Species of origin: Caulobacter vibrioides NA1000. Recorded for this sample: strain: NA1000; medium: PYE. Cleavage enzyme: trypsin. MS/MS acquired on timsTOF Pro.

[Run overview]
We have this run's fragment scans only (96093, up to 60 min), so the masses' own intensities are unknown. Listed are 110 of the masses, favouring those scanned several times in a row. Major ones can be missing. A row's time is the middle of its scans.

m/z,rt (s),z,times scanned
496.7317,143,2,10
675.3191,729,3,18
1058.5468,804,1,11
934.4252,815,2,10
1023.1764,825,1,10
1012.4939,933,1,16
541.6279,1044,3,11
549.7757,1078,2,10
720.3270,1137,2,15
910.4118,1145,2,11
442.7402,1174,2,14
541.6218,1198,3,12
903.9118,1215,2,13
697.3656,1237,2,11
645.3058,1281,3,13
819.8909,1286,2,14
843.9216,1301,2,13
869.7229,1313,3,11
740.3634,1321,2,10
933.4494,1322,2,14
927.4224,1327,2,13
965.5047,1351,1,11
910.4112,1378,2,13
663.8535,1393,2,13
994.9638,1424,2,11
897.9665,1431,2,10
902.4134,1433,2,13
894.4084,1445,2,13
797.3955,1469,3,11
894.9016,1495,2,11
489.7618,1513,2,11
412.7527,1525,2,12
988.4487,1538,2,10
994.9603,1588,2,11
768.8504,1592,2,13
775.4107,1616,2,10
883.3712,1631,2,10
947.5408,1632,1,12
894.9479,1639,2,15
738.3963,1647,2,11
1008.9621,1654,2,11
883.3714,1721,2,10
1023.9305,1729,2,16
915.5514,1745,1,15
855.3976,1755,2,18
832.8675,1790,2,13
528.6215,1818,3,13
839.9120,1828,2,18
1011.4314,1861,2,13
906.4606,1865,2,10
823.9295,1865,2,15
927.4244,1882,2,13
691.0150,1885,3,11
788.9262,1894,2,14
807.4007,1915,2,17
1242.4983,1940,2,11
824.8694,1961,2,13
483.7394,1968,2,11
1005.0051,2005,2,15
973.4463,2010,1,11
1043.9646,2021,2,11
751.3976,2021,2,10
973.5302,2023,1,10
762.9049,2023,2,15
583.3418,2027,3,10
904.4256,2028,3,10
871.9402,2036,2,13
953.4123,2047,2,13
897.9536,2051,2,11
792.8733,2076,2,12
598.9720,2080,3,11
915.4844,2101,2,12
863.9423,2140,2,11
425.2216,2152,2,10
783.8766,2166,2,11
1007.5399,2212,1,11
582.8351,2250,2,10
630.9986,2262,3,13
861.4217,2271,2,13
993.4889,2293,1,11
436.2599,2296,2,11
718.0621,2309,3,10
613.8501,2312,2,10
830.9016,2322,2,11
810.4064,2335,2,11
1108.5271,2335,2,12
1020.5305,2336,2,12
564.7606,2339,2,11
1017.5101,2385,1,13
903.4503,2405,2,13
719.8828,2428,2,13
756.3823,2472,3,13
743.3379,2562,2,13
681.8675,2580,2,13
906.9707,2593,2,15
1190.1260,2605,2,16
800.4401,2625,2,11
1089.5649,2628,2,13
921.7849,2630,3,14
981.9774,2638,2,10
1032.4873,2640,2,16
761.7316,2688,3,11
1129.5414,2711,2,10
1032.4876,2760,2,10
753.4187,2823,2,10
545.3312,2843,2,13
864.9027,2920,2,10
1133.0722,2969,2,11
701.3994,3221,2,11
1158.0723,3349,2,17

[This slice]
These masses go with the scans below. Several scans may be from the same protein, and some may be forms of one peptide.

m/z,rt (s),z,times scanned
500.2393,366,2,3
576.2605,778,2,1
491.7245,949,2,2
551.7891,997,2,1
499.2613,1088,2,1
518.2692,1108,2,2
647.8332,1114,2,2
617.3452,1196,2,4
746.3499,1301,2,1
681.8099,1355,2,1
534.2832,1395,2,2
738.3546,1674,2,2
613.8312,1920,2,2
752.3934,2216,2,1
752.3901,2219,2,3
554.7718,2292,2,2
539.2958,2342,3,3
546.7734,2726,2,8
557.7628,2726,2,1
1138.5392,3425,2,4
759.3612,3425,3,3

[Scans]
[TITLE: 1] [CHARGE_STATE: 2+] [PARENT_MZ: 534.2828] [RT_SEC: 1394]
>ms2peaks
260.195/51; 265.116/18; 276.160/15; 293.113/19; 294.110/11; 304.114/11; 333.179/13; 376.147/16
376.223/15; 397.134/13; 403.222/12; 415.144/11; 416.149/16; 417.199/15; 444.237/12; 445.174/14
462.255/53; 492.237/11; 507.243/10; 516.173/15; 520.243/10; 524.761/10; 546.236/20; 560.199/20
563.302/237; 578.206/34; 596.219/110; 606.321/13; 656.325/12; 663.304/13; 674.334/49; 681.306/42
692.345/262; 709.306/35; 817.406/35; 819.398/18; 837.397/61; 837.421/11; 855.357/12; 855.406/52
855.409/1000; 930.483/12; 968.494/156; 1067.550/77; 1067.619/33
Hits:
1) VIYETSDLK (99%)
Explained peaks:
  260.195 y2+
  462.255 y4+
  563.302 y5+
  692.345 y6+
  855.409 y7+
  968.494 y8+
  376.223 b3+
  674.334 y6-H2O+
  837.397 y7-H2O+
  265.116 YE-CO internal
  293.113 YE internal
  304.114 TSD internal
  417.199 TSDL internal
  507.243 IYET internal

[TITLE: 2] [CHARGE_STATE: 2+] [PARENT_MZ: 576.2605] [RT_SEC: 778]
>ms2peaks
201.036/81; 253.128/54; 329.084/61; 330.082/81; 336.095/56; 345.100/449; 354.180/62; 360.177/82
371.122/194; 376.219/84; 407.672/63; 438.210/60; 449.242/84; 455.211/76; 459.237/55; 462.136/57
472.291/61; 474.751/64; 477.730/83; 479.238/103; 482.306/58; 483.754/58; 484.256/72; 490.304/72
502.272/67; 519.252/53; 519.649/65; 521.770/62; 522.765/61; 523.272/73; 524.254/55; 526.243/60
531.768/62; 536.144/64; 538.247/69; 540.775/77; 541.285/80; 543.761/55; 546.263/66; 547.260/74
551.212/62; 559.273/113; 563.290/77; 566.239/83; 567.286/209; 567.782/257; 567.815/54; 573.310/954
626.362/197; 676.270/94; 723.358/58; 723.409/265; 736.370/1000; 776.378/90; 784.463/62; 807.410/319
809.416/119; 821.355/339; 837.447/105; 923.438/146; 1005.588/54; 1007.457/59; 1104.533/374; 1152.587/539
Hits:
1) DNDAYGNVQR (90%)
Explained peaks:
  573.310 y5+
  736.370 y6+
  807.410 y7+
  345.100 b3+
  360.177 y6-NH3++

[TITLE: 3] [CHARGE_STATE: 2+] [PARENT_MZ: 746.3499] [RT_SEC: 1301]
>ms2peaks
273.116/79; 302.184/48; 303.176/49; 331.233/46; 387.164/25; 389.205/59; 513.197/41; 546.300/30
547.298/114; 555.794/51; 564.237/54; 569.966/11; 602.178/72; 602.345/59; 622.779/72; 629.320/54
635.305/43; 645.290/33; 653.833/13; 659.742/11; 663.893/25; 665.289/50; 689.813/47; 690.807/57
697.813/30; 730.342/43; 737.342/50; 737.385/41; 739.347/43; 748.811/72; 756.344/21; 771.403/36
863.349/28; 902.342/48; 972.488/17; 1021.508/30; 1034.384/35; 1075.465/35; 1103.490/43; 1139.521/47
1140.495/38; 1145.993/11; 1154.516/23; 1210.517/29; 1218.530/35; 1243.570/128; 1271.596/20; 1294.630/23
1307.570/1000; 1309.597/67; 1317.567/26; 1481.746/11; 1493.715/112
Hits:
1) LAPADC(+57.02)QTM(+15.99)VDVR (99%)
Explained peaks:
  1210.517 y10+
  1307.570 y11+
  689.813 y12++
  756.344 b7+
  1103.490 b10+
  1218.530 b11+
  1317.567 b12+
  1243.570 y11-CH4SO+
  645.290 y11-H2O++
  1154.516 b11-CH4SO+
  737.342 precursor-H2O++

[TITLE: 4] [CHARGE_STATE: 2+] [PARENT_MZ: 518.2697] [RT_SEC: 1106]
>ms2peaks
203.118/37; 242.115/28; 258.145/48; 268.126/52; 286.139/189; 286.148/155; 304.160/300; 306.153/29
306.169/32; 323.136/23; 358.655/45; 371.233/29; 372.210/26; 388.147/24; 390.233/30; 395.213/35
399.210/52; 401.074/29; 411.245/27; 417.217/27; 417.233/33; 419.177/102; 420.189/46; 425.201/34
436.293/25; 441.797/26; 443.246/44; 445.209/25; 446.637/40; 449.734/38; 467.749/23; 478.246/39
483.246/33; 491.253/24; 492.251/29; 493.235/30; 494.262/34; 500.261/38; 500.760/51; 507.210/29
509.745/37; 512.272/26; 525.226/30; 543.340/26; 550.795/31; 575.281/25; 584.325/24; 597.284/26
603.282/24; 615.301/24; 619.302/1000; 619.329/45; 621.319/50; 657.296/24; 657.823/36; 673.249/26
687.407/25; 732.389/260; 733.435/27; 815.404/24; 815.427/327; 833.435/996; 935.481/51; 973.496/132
Hits:
1) TTTLTVDER (98%)
Explained peaks:
  304.160 y2+
  619.302 y5+
  833.435 y7+
  417.217 y7++
  467.749 y8++
  417.233 b4+
  286.148 y2-H2O+
  815.427 y7-H2O+
  286.139 b3-H2O+

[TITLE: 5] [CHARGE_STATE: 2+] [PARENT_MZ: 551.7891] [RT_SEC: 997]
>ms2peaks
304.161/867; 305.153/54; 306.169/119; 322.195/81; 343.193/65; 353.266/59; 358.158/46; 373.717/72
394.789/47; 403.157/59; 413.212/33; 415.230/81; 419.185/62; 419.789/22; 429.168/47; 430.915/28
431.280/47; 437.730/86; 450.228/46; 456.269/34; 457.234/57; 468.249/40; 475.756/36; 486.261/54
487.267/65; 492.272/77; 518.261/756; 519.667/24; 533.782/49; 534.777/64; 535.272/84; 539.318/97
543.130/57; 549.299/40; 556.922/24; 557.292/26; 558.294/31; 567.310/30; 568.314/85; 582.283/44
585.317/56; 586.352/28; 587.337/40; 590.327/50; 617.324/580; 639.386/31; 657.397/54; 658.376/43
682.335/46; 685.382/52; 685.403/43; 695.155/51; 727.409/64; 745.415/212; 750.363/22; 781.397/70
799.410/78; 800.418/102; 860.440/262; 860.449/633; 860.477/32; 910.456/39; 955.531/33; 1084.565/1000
Hits:
1) ELDKVVDER (99%)
Explained peaks:
  304.161 y2+
  419.185 y3+
  518.261 y4+
  617.324 y5+
  745.415 y6+
  860.449 y7+
  487.267 y8++
  358.158 b3+
  486.261 b4+
  585.317 b5+
  799.410 b7+
  727.409 y6-H2O+
  955.531 y8-H2O+
  468.249 b4-H2O+
  567.310 b5-H2O+
  781.397 b7-H2O+
  910.456 b8-H2O+

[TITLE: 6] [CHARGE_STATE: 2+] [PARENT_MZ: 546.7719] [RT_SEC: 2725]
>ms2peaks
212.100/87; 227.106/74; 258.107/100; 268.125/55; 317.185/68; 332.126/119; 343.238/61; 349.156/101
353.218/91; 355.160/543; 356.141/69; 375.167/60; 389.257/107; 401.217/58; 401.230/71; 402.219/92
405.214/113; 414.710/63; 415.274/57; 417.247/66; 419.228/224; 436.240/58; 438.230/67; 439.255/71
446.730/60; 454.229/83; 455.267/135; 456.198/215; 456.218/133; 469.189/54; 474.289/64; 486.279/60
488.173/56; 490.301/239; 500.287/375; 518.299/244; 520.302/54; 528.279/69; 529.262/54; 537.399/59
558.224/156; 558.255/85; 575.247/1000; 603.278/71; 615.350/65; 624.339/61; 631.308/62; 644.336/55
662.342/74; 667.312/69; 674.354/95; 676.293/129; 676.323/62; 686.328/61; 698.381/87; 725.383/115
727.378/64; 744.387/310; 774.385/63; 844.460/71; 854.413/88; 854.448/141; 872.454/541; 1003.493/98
Hits:
1) VGLFTPEQMA (99%)
Explained peaks:
  349.156 y3+
  575.247 y5+
  676.293 y6+
  417.247 b4+
  518.299 b5+
  615.350 b6+
  744.387 b7+
  872.454 b8+
  1003.493 b9+
  332.126 y3-NH3+
  558.224 y5-NH3+
  500.287 b5-H2O+
  854.448 b8-H2O+
  389.257 a4+
  490.301 a5+
  844.460 a8+
  258.107 EQ internal
  355.160 PEQ internal
  419.228 GLFT internal

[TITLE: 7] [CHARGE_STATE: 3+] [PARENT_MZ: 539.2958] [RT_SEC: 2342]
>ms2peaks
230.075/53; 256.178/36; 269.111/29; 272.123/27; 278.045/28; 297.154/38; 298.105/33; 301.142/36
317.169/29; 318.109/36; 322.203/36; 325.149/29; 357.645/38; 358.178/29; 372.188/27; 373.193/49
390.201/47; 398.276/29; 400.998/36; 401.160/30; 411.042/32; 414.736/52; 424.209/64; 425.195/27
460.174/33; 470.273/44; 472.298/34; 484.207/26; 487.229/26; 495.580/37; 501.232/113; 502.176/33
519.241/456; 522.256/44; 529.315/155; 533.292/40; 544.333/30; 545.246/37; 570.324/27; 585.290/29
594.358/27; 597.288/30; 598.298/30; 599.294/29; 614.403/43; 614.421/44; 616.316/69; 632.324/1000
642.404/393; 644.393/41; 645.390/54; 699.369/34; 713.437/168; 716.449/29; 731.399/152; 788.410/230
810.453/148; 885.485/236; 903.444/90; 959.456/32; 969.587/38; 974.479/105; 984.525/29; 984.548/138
Hits:
1) KLVMGIADGVLEADGK (99%)
Explained peaks:
  390.201 y4+
  519.241 y5+
  632.324 y6+
  731.399 y7+
  788.410 y8+
  903.444 y9+
  974.479 y10+
  472.298 b4+
  529.315 b5+
  642.404 b6+
  713.437 b7+
  414.736 b8++
  885.485 b9+
  984.548 b10+
  372.188 y4-H2O+
  501.232 y5-H2O+
  810.453 b8-H2O+
  614.403 a6+
  533.292 precursor-H2O+++
  272.123 DGV internal
  373.193 MGIA internal

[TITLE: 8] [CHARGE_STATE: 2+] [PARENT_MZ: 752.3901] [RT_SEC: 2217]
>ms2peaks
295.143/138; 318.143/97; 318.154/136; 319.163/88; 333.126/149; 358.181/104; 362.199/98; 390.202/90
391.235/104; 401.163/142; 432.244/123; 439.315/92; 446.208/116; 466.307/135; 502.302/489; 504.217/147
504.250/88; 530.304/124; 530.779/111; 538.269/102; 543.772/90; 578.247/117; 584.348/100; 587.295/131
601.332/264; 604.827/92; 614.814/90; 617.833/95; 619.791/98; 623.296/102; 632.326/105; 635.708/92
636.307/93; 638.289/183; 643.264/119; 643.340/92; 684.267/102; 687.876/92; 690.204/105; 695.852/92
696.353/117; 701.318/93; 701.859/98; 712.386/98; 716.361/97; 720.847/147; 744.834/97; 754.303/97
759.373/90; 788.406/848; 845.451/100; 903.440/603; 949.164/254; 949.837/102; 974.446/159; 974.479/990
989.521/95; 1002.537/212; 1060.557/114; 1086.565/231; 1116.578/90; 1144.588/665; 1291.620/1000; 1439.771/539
Compared with scan 7, the neutral mass is about 112.10 Da lighter. Shared peaks include that scan's y4+, y6+, y8+, y9+ and y10+. Moved by the same mass: scan 7's b6+ to 530.304 (b5+ here), b7+ to 601.332 (b6+ here).
Hits:
1) LVM(+15.99)GIADGVLEADGK (99%)
Explained peaks:
  319.163 y3+
  390.202 y4+
  632.326 y6+
  788.406 y8+
  903.440 y9+
  974.479 y10+
  1144.588 y12+
  1291.620 y13+
  695.852 y14++
  530.304 b5+
  601.332 b6+
  716.361 b7+
  696.353 y14++ isotope

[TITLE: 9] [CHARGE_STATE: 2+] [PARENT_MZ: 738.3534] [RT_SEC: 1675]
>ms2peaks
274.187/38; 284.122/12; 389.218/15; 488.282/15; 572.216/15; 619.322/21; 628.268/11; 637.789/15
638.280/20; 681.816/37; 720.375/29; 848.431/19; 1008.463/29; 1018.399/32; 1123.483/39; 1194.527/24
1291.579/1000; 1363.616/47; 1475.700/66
Compared with scan 3, this peptide measures about 15.99 Da lighter. Moved by the same mass, divided by the ion's charge: scan 3's y10+ to 1194.527, y11+ to 1291.579, y12++ to 681.816.
Hits:
1) LAPADC(+57.02)QTMVDVR (99%)
Explained peaks:
  274.187 y2+
  389.218 y3+
  488.282 y4+
  619.322 y5+
  720.375 y6+
  848.431 y7+
  1008.463 y8+
  1123.483 y9+
  1194.527 y10+
  1291.579 y11+
  681.816 y12++
  628.268 b6+
  637.789 y11-NH3++
  1475.700 precursor+
  284.122 PAD internal
  572.216 PADC(+57.02)Q internal

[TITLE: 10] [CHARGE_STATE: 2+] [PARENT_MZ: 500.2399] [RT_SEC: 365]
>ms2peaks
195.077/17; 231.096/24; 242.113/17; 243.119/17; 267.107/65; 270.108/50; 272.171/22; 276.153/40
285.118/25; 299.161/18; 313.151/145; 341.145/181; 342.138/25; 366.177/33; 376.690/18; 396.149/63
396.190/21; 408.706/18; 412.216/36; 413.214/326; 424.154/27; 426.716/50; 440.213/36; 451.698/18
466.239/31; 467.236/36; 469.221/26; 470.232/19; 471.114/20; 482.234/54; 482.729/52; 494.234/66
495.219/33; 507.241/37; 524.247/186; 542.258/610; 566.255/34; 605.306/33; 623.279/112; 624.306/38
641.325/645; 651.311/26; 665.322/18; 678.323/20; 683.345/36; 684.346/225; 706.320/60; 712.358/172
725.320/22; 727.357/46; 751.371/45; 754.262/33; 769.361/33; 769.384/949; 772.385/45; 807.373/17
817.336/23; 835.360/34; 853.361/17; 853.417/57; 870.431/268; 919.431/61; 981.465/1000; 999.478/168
Hits:
1) ETGAVEHEK (99%)
Explained peaks:
  276.153 y2+
  413.214 y3+
  542.258 y4+
  641.325 y5+
  712.358 y6+
  769.384 y7+
  870.431 y8+
  231.096 b2+
  853.361 b8+
  396.190 y3-NH3+
  524.247 y4-H2O+
  624.306 y5-NH3+
  751.371 y7-H2O+
  376.690 y7-NH3++
  853.417 y8-NH3+
  426.716 y8-H2O++
  270.108 b3-H2O+
  341.145 b4-H2O+
  440.213 b5-H2O+
  706.320 b7-H2O+
  835.360 b8-H2O+
  999.478 precursor+
  267.107 EH internal
  366.177 VEH internal
  396.149 EHE internal
  495.219 VEHE internal

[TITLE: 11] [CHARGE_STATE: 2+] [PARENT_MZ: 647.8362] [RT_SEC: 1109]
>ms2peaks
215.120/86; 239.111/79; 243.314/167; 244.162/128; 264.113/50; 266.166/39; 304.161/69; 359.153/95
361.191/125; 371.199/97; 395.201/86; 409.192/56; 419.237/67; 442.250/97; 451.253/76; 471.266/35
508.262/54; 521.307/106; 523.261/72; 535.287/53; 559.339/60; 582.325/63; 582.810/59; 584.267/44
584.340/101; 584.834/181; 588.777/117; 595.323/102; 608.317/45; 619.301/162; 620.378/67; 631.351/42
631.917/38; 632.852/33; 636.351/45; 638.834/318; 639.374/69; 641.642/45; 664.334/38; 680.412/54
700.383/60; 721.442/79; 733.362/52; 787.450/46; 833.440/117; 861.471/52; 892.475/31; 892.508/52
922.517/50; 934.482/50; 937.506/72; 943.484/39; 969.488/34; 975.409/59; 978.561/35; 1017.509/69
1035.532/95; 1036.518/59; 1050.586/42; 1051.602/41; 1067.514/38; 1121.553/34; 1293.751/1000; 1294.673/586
Relative to scan 4, the neutral mass is about 259.13 Da heavier. Recurring here: that scan's y2+, y5+ and y7+.
Hits:
1) MKTTTLTVDER (99%)
Explained peaks:
  304.161 y2+
  619.301 y5+
  833.440 y7+
  934.482 y8+
  1035.532 y9+
  582.325 y10++
  361.191 b3+
  1017.509 y9-H2O+
  638.834 precursor-H2O++
  1294.673 precursor+

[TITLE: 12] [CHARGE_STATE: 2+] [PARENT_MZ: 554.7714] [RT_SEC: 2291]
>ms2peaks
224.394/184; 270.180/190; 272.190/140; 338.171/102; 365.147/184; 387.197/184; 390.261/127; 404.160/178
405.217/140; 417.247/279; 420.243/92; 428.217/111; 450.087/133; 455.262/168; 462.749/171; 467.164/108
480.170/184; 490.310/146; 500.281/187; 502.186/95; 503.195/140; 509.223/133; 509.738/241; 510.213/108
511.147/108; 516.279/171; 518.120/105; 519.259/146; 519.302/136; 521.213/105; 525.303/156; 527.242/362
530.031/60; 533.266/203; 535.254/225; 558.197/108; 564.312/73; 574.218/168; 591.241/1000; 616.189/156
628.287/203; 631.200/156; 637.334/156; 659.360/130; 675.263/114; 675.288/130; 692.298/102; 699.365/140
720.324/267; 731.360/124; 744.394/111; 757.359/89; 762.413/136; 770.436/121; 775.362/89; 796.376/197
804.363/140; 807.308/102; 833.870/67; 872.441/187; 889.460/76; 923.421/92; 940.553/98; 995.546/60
Compared with scan 6, this peptide measures about 16.00 Da heavier. Recurring here: scan 6's b4+, b7+ and b8+. Moved by the same mass: scan 6's y3+ to 365.147, y5+ to 591.241.
Hits:
1) VGLFTPEQM(+15.99)A (99%)
Explained peaks:
  365.147 y3+
  591.241 y5+
  270.180 b3+
  417.247 b4+
  744.394 b7+
  872.441 b8+
  527.242 y5-CH4SO+
  574.218 y5-NH3+
  628.287 y6-CH4SO+
  675.263 y6-NH3+
  775.362 y7-CH4SO+
  500.281 b5-H2O+

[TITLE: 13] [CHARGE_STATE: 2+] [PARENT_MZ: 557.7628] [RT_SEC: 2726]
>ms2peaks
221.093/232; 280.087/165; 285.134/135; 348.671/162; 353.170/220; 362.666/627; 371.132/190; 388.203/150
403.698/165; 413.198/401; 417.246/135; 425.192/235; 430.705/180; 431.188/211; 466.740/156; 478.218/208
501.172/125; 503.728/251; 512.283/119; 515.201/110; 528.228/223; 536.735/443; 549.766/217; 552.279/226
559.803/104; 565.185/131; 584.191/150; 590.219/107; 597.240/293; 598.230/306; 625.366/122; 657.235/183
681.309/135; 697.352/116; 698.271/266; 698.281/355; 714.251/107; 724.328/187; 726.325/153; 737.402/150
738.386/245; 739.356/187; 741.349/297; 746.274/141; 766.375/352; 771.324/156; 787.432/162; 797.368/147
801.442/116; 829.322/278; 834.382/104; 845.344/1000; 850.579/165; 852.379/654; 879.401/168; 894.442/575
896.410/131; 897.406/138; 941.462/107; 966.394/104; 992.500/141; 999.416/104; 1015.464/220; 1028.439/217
Against scan 6, this peptide measures about 21.98 Da heavier. Recurring here: scan 6's b4+. Moved by the same mass: that scan's b7+ to 766.375, b8+ to 894.442, y5+ to 597.240, y6+ to 698.281.
Hits:
1) VGLFTPEQMA and a sodium ion in place of a proton (+21.982 Da), position not fixed by the fragments (90%)
Explained peaks:
  221.093 y2+
  597.240 y5+
  698.281 y6+
  845.344 y7+
  1015.464 y9+
  417.246 b4+
  766.375 b7+
  894.442 b8+
  738.386 a7+

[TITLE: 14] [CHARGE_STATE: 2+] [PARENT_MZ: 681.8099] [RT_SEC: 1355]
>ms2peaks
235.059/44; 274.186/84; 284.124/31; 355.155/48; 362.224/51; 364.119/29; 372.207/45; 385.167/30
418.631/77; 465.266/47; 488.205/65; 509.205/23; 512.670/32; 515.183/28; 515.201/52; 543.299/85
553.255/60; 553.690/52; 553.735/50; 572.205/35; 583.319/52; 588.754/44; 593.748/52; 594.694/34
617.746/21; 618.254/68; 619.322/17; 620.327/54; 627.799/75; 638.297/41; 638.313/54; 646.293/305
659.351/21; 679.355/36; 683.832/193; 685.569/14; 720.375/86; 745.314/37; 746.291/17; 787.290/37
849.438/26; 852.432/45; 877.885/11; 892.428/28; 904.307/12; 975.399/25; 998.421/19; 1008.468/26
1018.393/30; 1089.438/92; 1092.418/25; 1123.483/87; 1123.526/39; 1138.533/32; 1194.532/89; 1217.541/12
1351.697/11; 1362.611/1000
Against scan 9, the neutral mass is about 113.09 Da lighter. The peaks in common include that scan's y2+, y5+, y6+, y8+, y9+ and y10+.
Hits:
1) APADC(+57.02)QTMVDVR (99%)
Explained peaks:
  274.186 y2+
  619.322 y5+
  720.375 y6+
  1008.468 y8+
  1123.483 y9+
  1194.532 y10+
  646.293 y11++
  355.155 b4+
  515.201 b5+
  1089.438 b10+
  553.735 y9-NH3++
  588.754 y10-H2O++
  1362.611 precursor+
  284.124 PAD internal

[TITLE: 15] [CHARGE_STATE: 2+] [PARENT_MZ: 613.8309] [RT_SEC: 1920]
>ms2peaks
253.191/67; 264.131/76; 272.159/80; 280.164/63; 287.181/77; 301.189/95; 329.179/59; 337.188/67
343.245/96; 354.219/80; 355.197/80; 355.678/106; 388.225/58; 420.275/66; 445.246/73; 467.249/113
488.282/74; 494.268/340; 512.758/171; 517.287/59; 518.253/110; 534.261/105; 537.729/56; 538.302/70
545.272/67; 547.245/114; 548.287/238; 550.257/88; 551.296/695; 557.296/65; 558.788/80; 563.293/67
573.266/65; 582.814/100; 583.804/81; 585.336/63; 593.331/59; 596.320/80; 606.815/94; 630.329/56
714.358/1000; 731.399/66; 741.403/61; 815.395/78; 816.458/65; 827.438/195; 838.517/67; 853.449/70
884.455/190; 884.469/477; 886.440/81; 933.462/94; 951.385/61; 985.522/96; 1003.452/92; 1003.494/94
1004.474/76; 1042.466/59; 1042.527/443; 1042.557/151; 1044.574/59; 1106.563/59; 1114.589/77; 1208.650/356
Hits:
1) LAGTGLYGVYGR (99%)
Explained peaks:
  494.268 y4+
  551.296 y5+
  714.358 y6+
  827.438 y7+
  884.469 y8+
  985.522 y9+
  1042.527 y10+
  557.296 y11++
  534.261 y5-NH3+
  512.758 y10-H2O++
  548.287 y11-H2O++
  272.159 TGL internal

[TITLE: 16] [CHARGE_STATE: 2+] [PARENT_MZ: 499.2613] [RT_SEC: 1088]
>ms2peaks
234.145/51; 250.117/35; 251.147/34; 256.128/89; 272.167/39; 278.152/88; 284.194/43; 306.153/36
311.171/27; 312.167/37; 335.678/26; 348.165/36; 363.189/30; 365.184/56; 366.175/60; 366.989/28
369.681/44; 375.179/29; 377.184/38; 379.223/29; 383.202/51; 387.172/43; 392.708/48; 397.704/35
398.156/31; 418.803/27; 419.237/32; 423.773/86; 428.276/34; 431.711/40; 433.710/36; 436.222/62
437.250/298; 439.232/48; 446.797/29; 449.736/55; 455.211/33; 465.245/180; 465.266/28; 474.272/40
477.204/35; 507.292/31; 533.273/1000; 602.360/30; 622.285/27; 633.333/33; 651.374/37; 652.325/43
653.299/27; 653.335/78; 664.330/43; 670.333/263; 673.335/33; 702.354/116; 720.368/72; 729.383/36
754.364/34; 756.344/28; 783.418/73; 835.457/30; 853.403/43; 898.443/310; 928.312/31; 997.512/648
Hits:
1) VDLHPASMK (99%)
Explained peaks:
  278.152 y2+
  365.184 y3+
  436.222 y4+
  533.273 y5+
  670.333 y6+
  783.418 y7+
  898.443 y8+
  465.245 b4+
  633.333 b6+
  720.368 b7+
  652.325 y6-H2O+
  702.354 b7-H2O+
  437.250 a4+
  997.512 precursor+
  256.128 PAS internal
  306.153 HPA internal
  366.175 DLH internal
  419.237 LHPA internal

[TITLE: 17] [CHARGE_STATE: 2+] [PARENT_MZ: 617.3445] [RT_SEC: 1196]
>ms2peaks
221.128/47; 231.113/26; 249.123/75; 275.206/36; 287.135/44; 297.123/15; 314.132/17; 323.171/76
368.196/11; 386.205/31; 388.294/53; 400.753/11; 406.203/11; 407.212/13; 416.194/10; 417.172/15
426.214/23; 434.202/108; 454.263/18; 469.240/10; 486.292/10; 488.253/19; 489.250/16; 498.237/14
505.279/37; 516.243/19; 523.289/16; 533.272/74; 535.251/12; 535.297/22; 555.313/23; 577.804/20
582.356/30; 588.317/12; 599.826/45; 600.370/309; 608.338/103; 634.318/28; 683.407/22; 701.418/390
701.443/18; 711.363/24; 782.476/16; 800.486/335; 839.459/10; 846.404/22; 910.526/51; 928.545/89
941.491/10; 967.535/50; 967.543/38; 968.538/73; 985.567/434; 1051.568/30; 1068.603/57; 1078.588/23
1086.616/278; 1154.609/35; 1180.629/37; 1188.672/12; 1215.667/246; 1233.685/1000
Hits:
1) FTGQVTPDIKK (99%)
Explained peaks:
  275.206 y2+
  388.294 y3+
  600.370 y5+
  701.418 y6+
  800.486 y7+
  928.545 y8+
  985.567 y9+
  1086.616 y10+
  249.123 b2+
  434.202 b4+
  533.272 b5+
  634.318 b6+
  846.404 b8+
  486.292 y4-NH3+
  582.356 y5-H2O+
  683.407 y6-H2O+
  782.476 y7-H2O+
  910.526 y8-H2O+
  968.538 y9-NH3+
  1068.603 y10-H2O+
  231.113 b2-H2O+
  416.194 b4-H2O+
  417.172 b4-NH3+
  516.243 b5-NH3+
  221.128 a2+
  505.279 a5+
  608.338 precursor-H2O++
  1233.685 precursor+
  287.135 TGQ internal
  314.132 TPD internal
  386.205 TGQV internal
  454.263 PDIK internal

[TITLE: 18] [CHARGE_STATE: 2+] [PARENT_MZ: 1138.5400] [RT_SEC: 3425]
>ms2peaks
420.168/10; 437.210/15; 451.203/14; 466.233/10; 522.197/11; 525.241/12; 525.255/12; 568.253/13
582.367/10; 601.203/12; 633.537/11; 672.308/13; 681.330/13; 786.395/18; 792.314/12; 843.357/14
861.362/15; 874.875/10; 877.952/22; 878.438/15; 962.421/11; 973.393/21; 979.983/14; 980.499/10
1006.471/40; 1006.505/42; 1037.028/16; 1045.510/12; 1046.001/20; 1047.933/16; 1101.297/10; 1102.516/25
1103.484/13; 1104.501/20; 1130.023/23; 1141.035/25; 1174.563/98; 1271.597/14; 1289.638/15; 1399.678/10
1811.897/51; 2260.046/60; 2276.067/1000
Hits:
1) GEMFGPGNAQLPAPPMLMFDR (99%)
Explained peaks:
  437.210 y3+
  568.253 y4+
  681.330 y5+
  1006.471 y8+
  1174.563 y10+
  877.952 y16++
  1811.897 y17+
  979.983 y18++
  1045.510 y19++
  522.197 b5+
  861.362 b9+
  1102.516 b11+
  843.357 b9-H2O+
  1130.023 precursor-NH3++
  2276.067 precursor+

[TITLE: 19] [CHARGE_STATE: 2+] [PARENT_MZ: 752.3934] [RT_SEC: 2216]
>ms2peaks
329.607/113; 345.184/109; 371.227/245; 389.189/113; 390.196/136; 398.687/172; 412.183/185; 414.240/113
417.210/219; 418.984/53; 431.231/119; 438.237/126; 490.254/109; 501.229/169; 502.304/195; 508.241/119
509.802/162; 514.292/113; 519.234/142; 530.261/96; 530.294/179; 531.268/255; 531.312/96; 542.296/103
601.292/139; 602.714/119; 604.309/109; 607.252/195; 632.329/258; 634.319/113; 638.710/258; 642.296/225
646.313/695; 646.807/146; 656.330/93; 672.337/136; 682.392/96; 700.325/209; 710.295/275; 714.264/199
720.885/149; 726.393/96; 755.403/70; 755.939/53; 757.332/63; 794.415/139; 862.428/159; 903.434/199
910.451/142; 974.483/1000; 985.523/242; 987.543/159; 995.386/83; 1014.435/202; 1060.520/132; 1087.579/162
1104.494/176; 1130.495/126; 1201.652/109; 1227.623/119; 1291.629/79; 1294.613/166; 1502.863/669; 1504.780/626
Same precursor as scan 8 and at about the same time. Shared peaks include that scan's b5+, y4+, y6+, y9+, y10+ and y13+.
Hits:
1) LVM(+15.99)GIADGVLEADGK (99%)
Explained peaks:
  390.196 y4+
  519.234 y5+
  632.329 y6+
  903.434 y9+
  974.483 y10+
  1087.579 y11+
  1291.629 y13+
  646.313 y13++
  417.210 b4+
  530.294 b5+
  985.523 b10+
  501.229 y5-H2O+
  502.304 a5+

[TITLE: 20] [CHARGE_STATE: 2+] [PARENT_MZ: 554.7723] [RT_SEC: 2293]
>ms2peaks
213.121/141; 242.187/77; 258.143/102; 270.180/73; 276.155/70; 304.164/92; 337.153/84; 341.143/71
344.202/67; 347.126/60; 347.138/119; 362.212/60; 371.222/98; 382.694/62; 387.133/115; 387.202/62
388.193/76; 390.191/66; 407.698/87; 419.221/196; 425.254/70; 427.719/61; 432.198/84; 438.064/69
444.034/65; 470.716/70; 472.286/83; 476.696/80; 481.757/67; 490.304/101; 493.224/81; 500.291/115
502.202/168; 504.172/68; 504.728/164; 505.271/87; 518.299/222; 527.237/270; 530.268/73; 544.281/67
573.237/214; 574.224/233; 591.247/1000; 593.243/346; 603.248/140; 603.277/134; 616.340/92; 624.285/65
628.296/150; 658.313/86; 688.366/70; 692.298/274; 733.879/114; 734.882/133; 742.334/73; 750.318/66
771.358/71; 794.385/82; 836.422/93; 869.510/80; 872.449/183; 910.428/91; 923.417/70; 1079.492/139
The same precursor as scan 12 and at about the same time. The peaks in common include scan 12's b3+, b8+ and y5+.
Hits:
1) VGLFTPEQM(+15.99)A (90%)
Explained peaks:
  591.247 y5+
  692.298 y6+
  270.180 b3+
  518.299 b5+
  872.449 b8+
  347.138 y3-H2O+
  573.237 y5-H2O+
  574.224 y5-NH3+
  628.296 y6-CH4SO+
  500.291 b5-H2O+
  242.187 a3+
  490.304 a5+
  362.212 LFT internal
  502.202 PEQM(+15.99) internal

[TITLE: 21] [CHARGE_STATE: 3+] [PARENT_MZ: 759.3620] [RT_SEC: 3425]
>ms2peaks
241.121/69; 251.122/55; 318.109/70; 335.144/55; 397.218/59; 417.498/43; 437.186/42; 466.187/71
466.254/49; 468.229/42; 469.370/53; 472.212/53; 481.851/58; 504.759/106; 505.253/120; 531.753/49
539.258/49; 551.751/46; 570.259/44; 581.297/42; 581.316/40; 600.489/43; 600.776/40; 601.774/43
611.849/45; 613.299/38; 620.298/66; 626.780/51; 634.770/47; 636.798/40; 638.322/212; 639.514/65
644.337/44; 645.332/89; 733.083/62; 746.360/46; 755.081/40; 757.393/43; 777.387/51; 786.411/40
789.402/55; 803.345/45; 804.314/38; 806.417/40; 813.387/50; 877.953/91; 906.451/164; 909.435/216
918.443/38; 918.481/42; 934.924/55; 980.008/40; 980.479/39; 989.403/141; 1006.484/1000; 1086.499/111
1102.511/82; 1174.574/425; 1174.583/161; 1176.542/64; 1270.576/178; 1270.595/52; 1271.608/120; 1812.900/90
Same neutral mass as scan 18, at another charge and at about the same time. Recurring here: scan 18's b11+, y8+, y10+ and y16++.
Hits:
1) GEMFGPGNAQLPAPPMLMFDR (90%)
Explained peaks:
  909.435 y7+
  1006.484 y8+
  539.258 y9++
  1174.574 y10+
  644.337 y11++
  877.953 y16++
  906.451 y17++
  318.109 b3+
  989.403 b10+
  1102.511 b11+
  1270.595 b13+
  620.298 PMLMF internal

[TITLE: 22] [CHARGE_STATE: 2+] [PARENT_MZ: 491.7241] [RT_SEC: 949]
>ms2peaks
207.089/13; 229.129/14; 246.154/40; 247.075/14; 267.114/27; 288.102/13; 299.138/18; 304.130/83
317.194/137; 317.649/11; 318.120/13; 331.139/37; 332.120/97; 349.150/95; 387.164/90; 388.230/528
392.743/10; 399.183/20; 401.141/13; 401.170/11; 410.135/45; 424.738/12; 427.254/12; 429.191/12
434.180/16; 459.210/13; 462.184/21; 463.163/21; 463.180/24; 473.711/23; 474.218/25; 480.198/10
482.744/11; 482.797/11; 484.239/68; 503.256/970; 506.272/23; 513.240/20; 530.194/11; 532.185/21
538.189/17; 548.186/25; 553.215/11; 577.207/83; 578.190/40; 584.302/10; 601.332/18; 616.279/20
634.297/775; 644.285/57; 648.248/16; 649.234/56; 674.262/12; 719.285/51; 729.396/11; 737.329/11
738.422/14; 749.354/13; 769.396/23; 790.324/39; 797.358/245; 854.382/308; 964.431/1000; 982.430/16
Hits:
1) QGYMDAAAR (99%)
Explained peaks:
  246.154 y2+
  317.194 y3+
  388.230 y4+
  503.256 y5+
  634.297 y6+
  317.649 y6++
  797.358 y7+
  399.183 y7++
  854.382 y8+
  349.150 b3+
  229.129 y2-NH3+
  616.279 y6-H2O+
  331.139 b3-H2O+
  332.120 b3-NH3+
  462.184 b4-H2O+
  463.163 b4-NH3+
  577.207 b5-H2O+
  578.190 b5-NH3+
  648.248 b6-H2O+
  649.234 b6-NH3+
  719.285 b7-H2O+
  790.324 b8-H2O+
  247.075 MD internal
  410.135 YMD internal

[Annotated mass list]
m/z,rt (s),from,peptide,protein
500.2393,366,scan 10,ETGAVEHEK,PepSY-associated transmembrane protein (A0A0H3CCE6)
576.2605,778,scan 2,DNDAYGNVQR,Zinc metalloprotease (A0A0H3CCN8)
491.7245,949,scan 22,QGYMDAAAR,chorismate mutase (A0A0H3C6N4)
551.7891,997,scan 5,ELDKVVDER,mopJ
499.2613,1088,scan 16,VDLHPASMK,mopJ
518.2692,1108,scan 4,TTTLTVDER,chorismate mutase (A0A0H3C6N4)
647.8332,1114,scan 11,MKTTTLTVDER,chorismate mutase (A0A0H3C6N4)
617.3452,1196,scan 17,FTGQVTPDIKK,fabA
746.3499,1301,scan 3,LAPADC(+57.02)QTM(+15.99)VDVR,chorismate mutase (A0A0H3C6N4)
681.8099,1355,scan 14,APADC(+57.02)QTMVDVR,chorismate mutase (A0A0H3C6N4)
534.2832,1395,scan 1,VIYETSDLK,fabA
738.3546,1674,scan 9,LAPADC(+57.02)QTMVDVR,chorismate mutase (A0A0H3C6N4)
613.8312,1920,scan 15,LAGTGLYGVYGR,mopJ
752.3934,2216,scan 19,LVM(+15.99)GIADGVLEADGK,fabA
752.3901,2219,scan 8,LVM(+15.99)GIADGVLEADGK,fabA
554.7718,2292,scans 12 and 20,VGLFTPEQM(+15.99)A,fabA
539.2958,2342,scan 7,KLVMGIADGVLEADGK,fabA
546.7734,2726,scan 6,VGLFTPEQMA,fabA
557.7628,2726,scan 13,"VGLFTPEQMA and a sodium ion in place of a proton (+21.982 Da), position not fixed by the fragments",fabA
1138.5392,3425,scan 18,GEMFGPGNAQLPAPPMLMFDR,fabA
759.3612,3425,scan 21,GEMFGPGNAQLPAPPMLMFDR,fabA

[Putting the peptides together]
- Scans 1, 6, 7, 8, 12, 13, 17, 18, 19, 20 and 21: 6 peptides of 3-hydroxydecanoyl-[acyl-carrier-protein] dehydratase (fabA, B8GVZ8). These scans cover residues 17-37, 112-122 and 136-170 of its 170 residues.
- Scans 3, 4, 9, 11, 14 and 22: 5 peptides of chorismate mutase (CCNA_01173, A0A0H3C6N4). These scans cover residues 1-24 and 42-50 of its 109 residues.
- Scans 5, 15 and 16: 3 peptides of PAS-family motility and cell cycle regulatory protein MopJ (mopJ, A0A0H3C6X2). These scans cover residues 37-45, 68-79 and 101-109 of its 165 residues.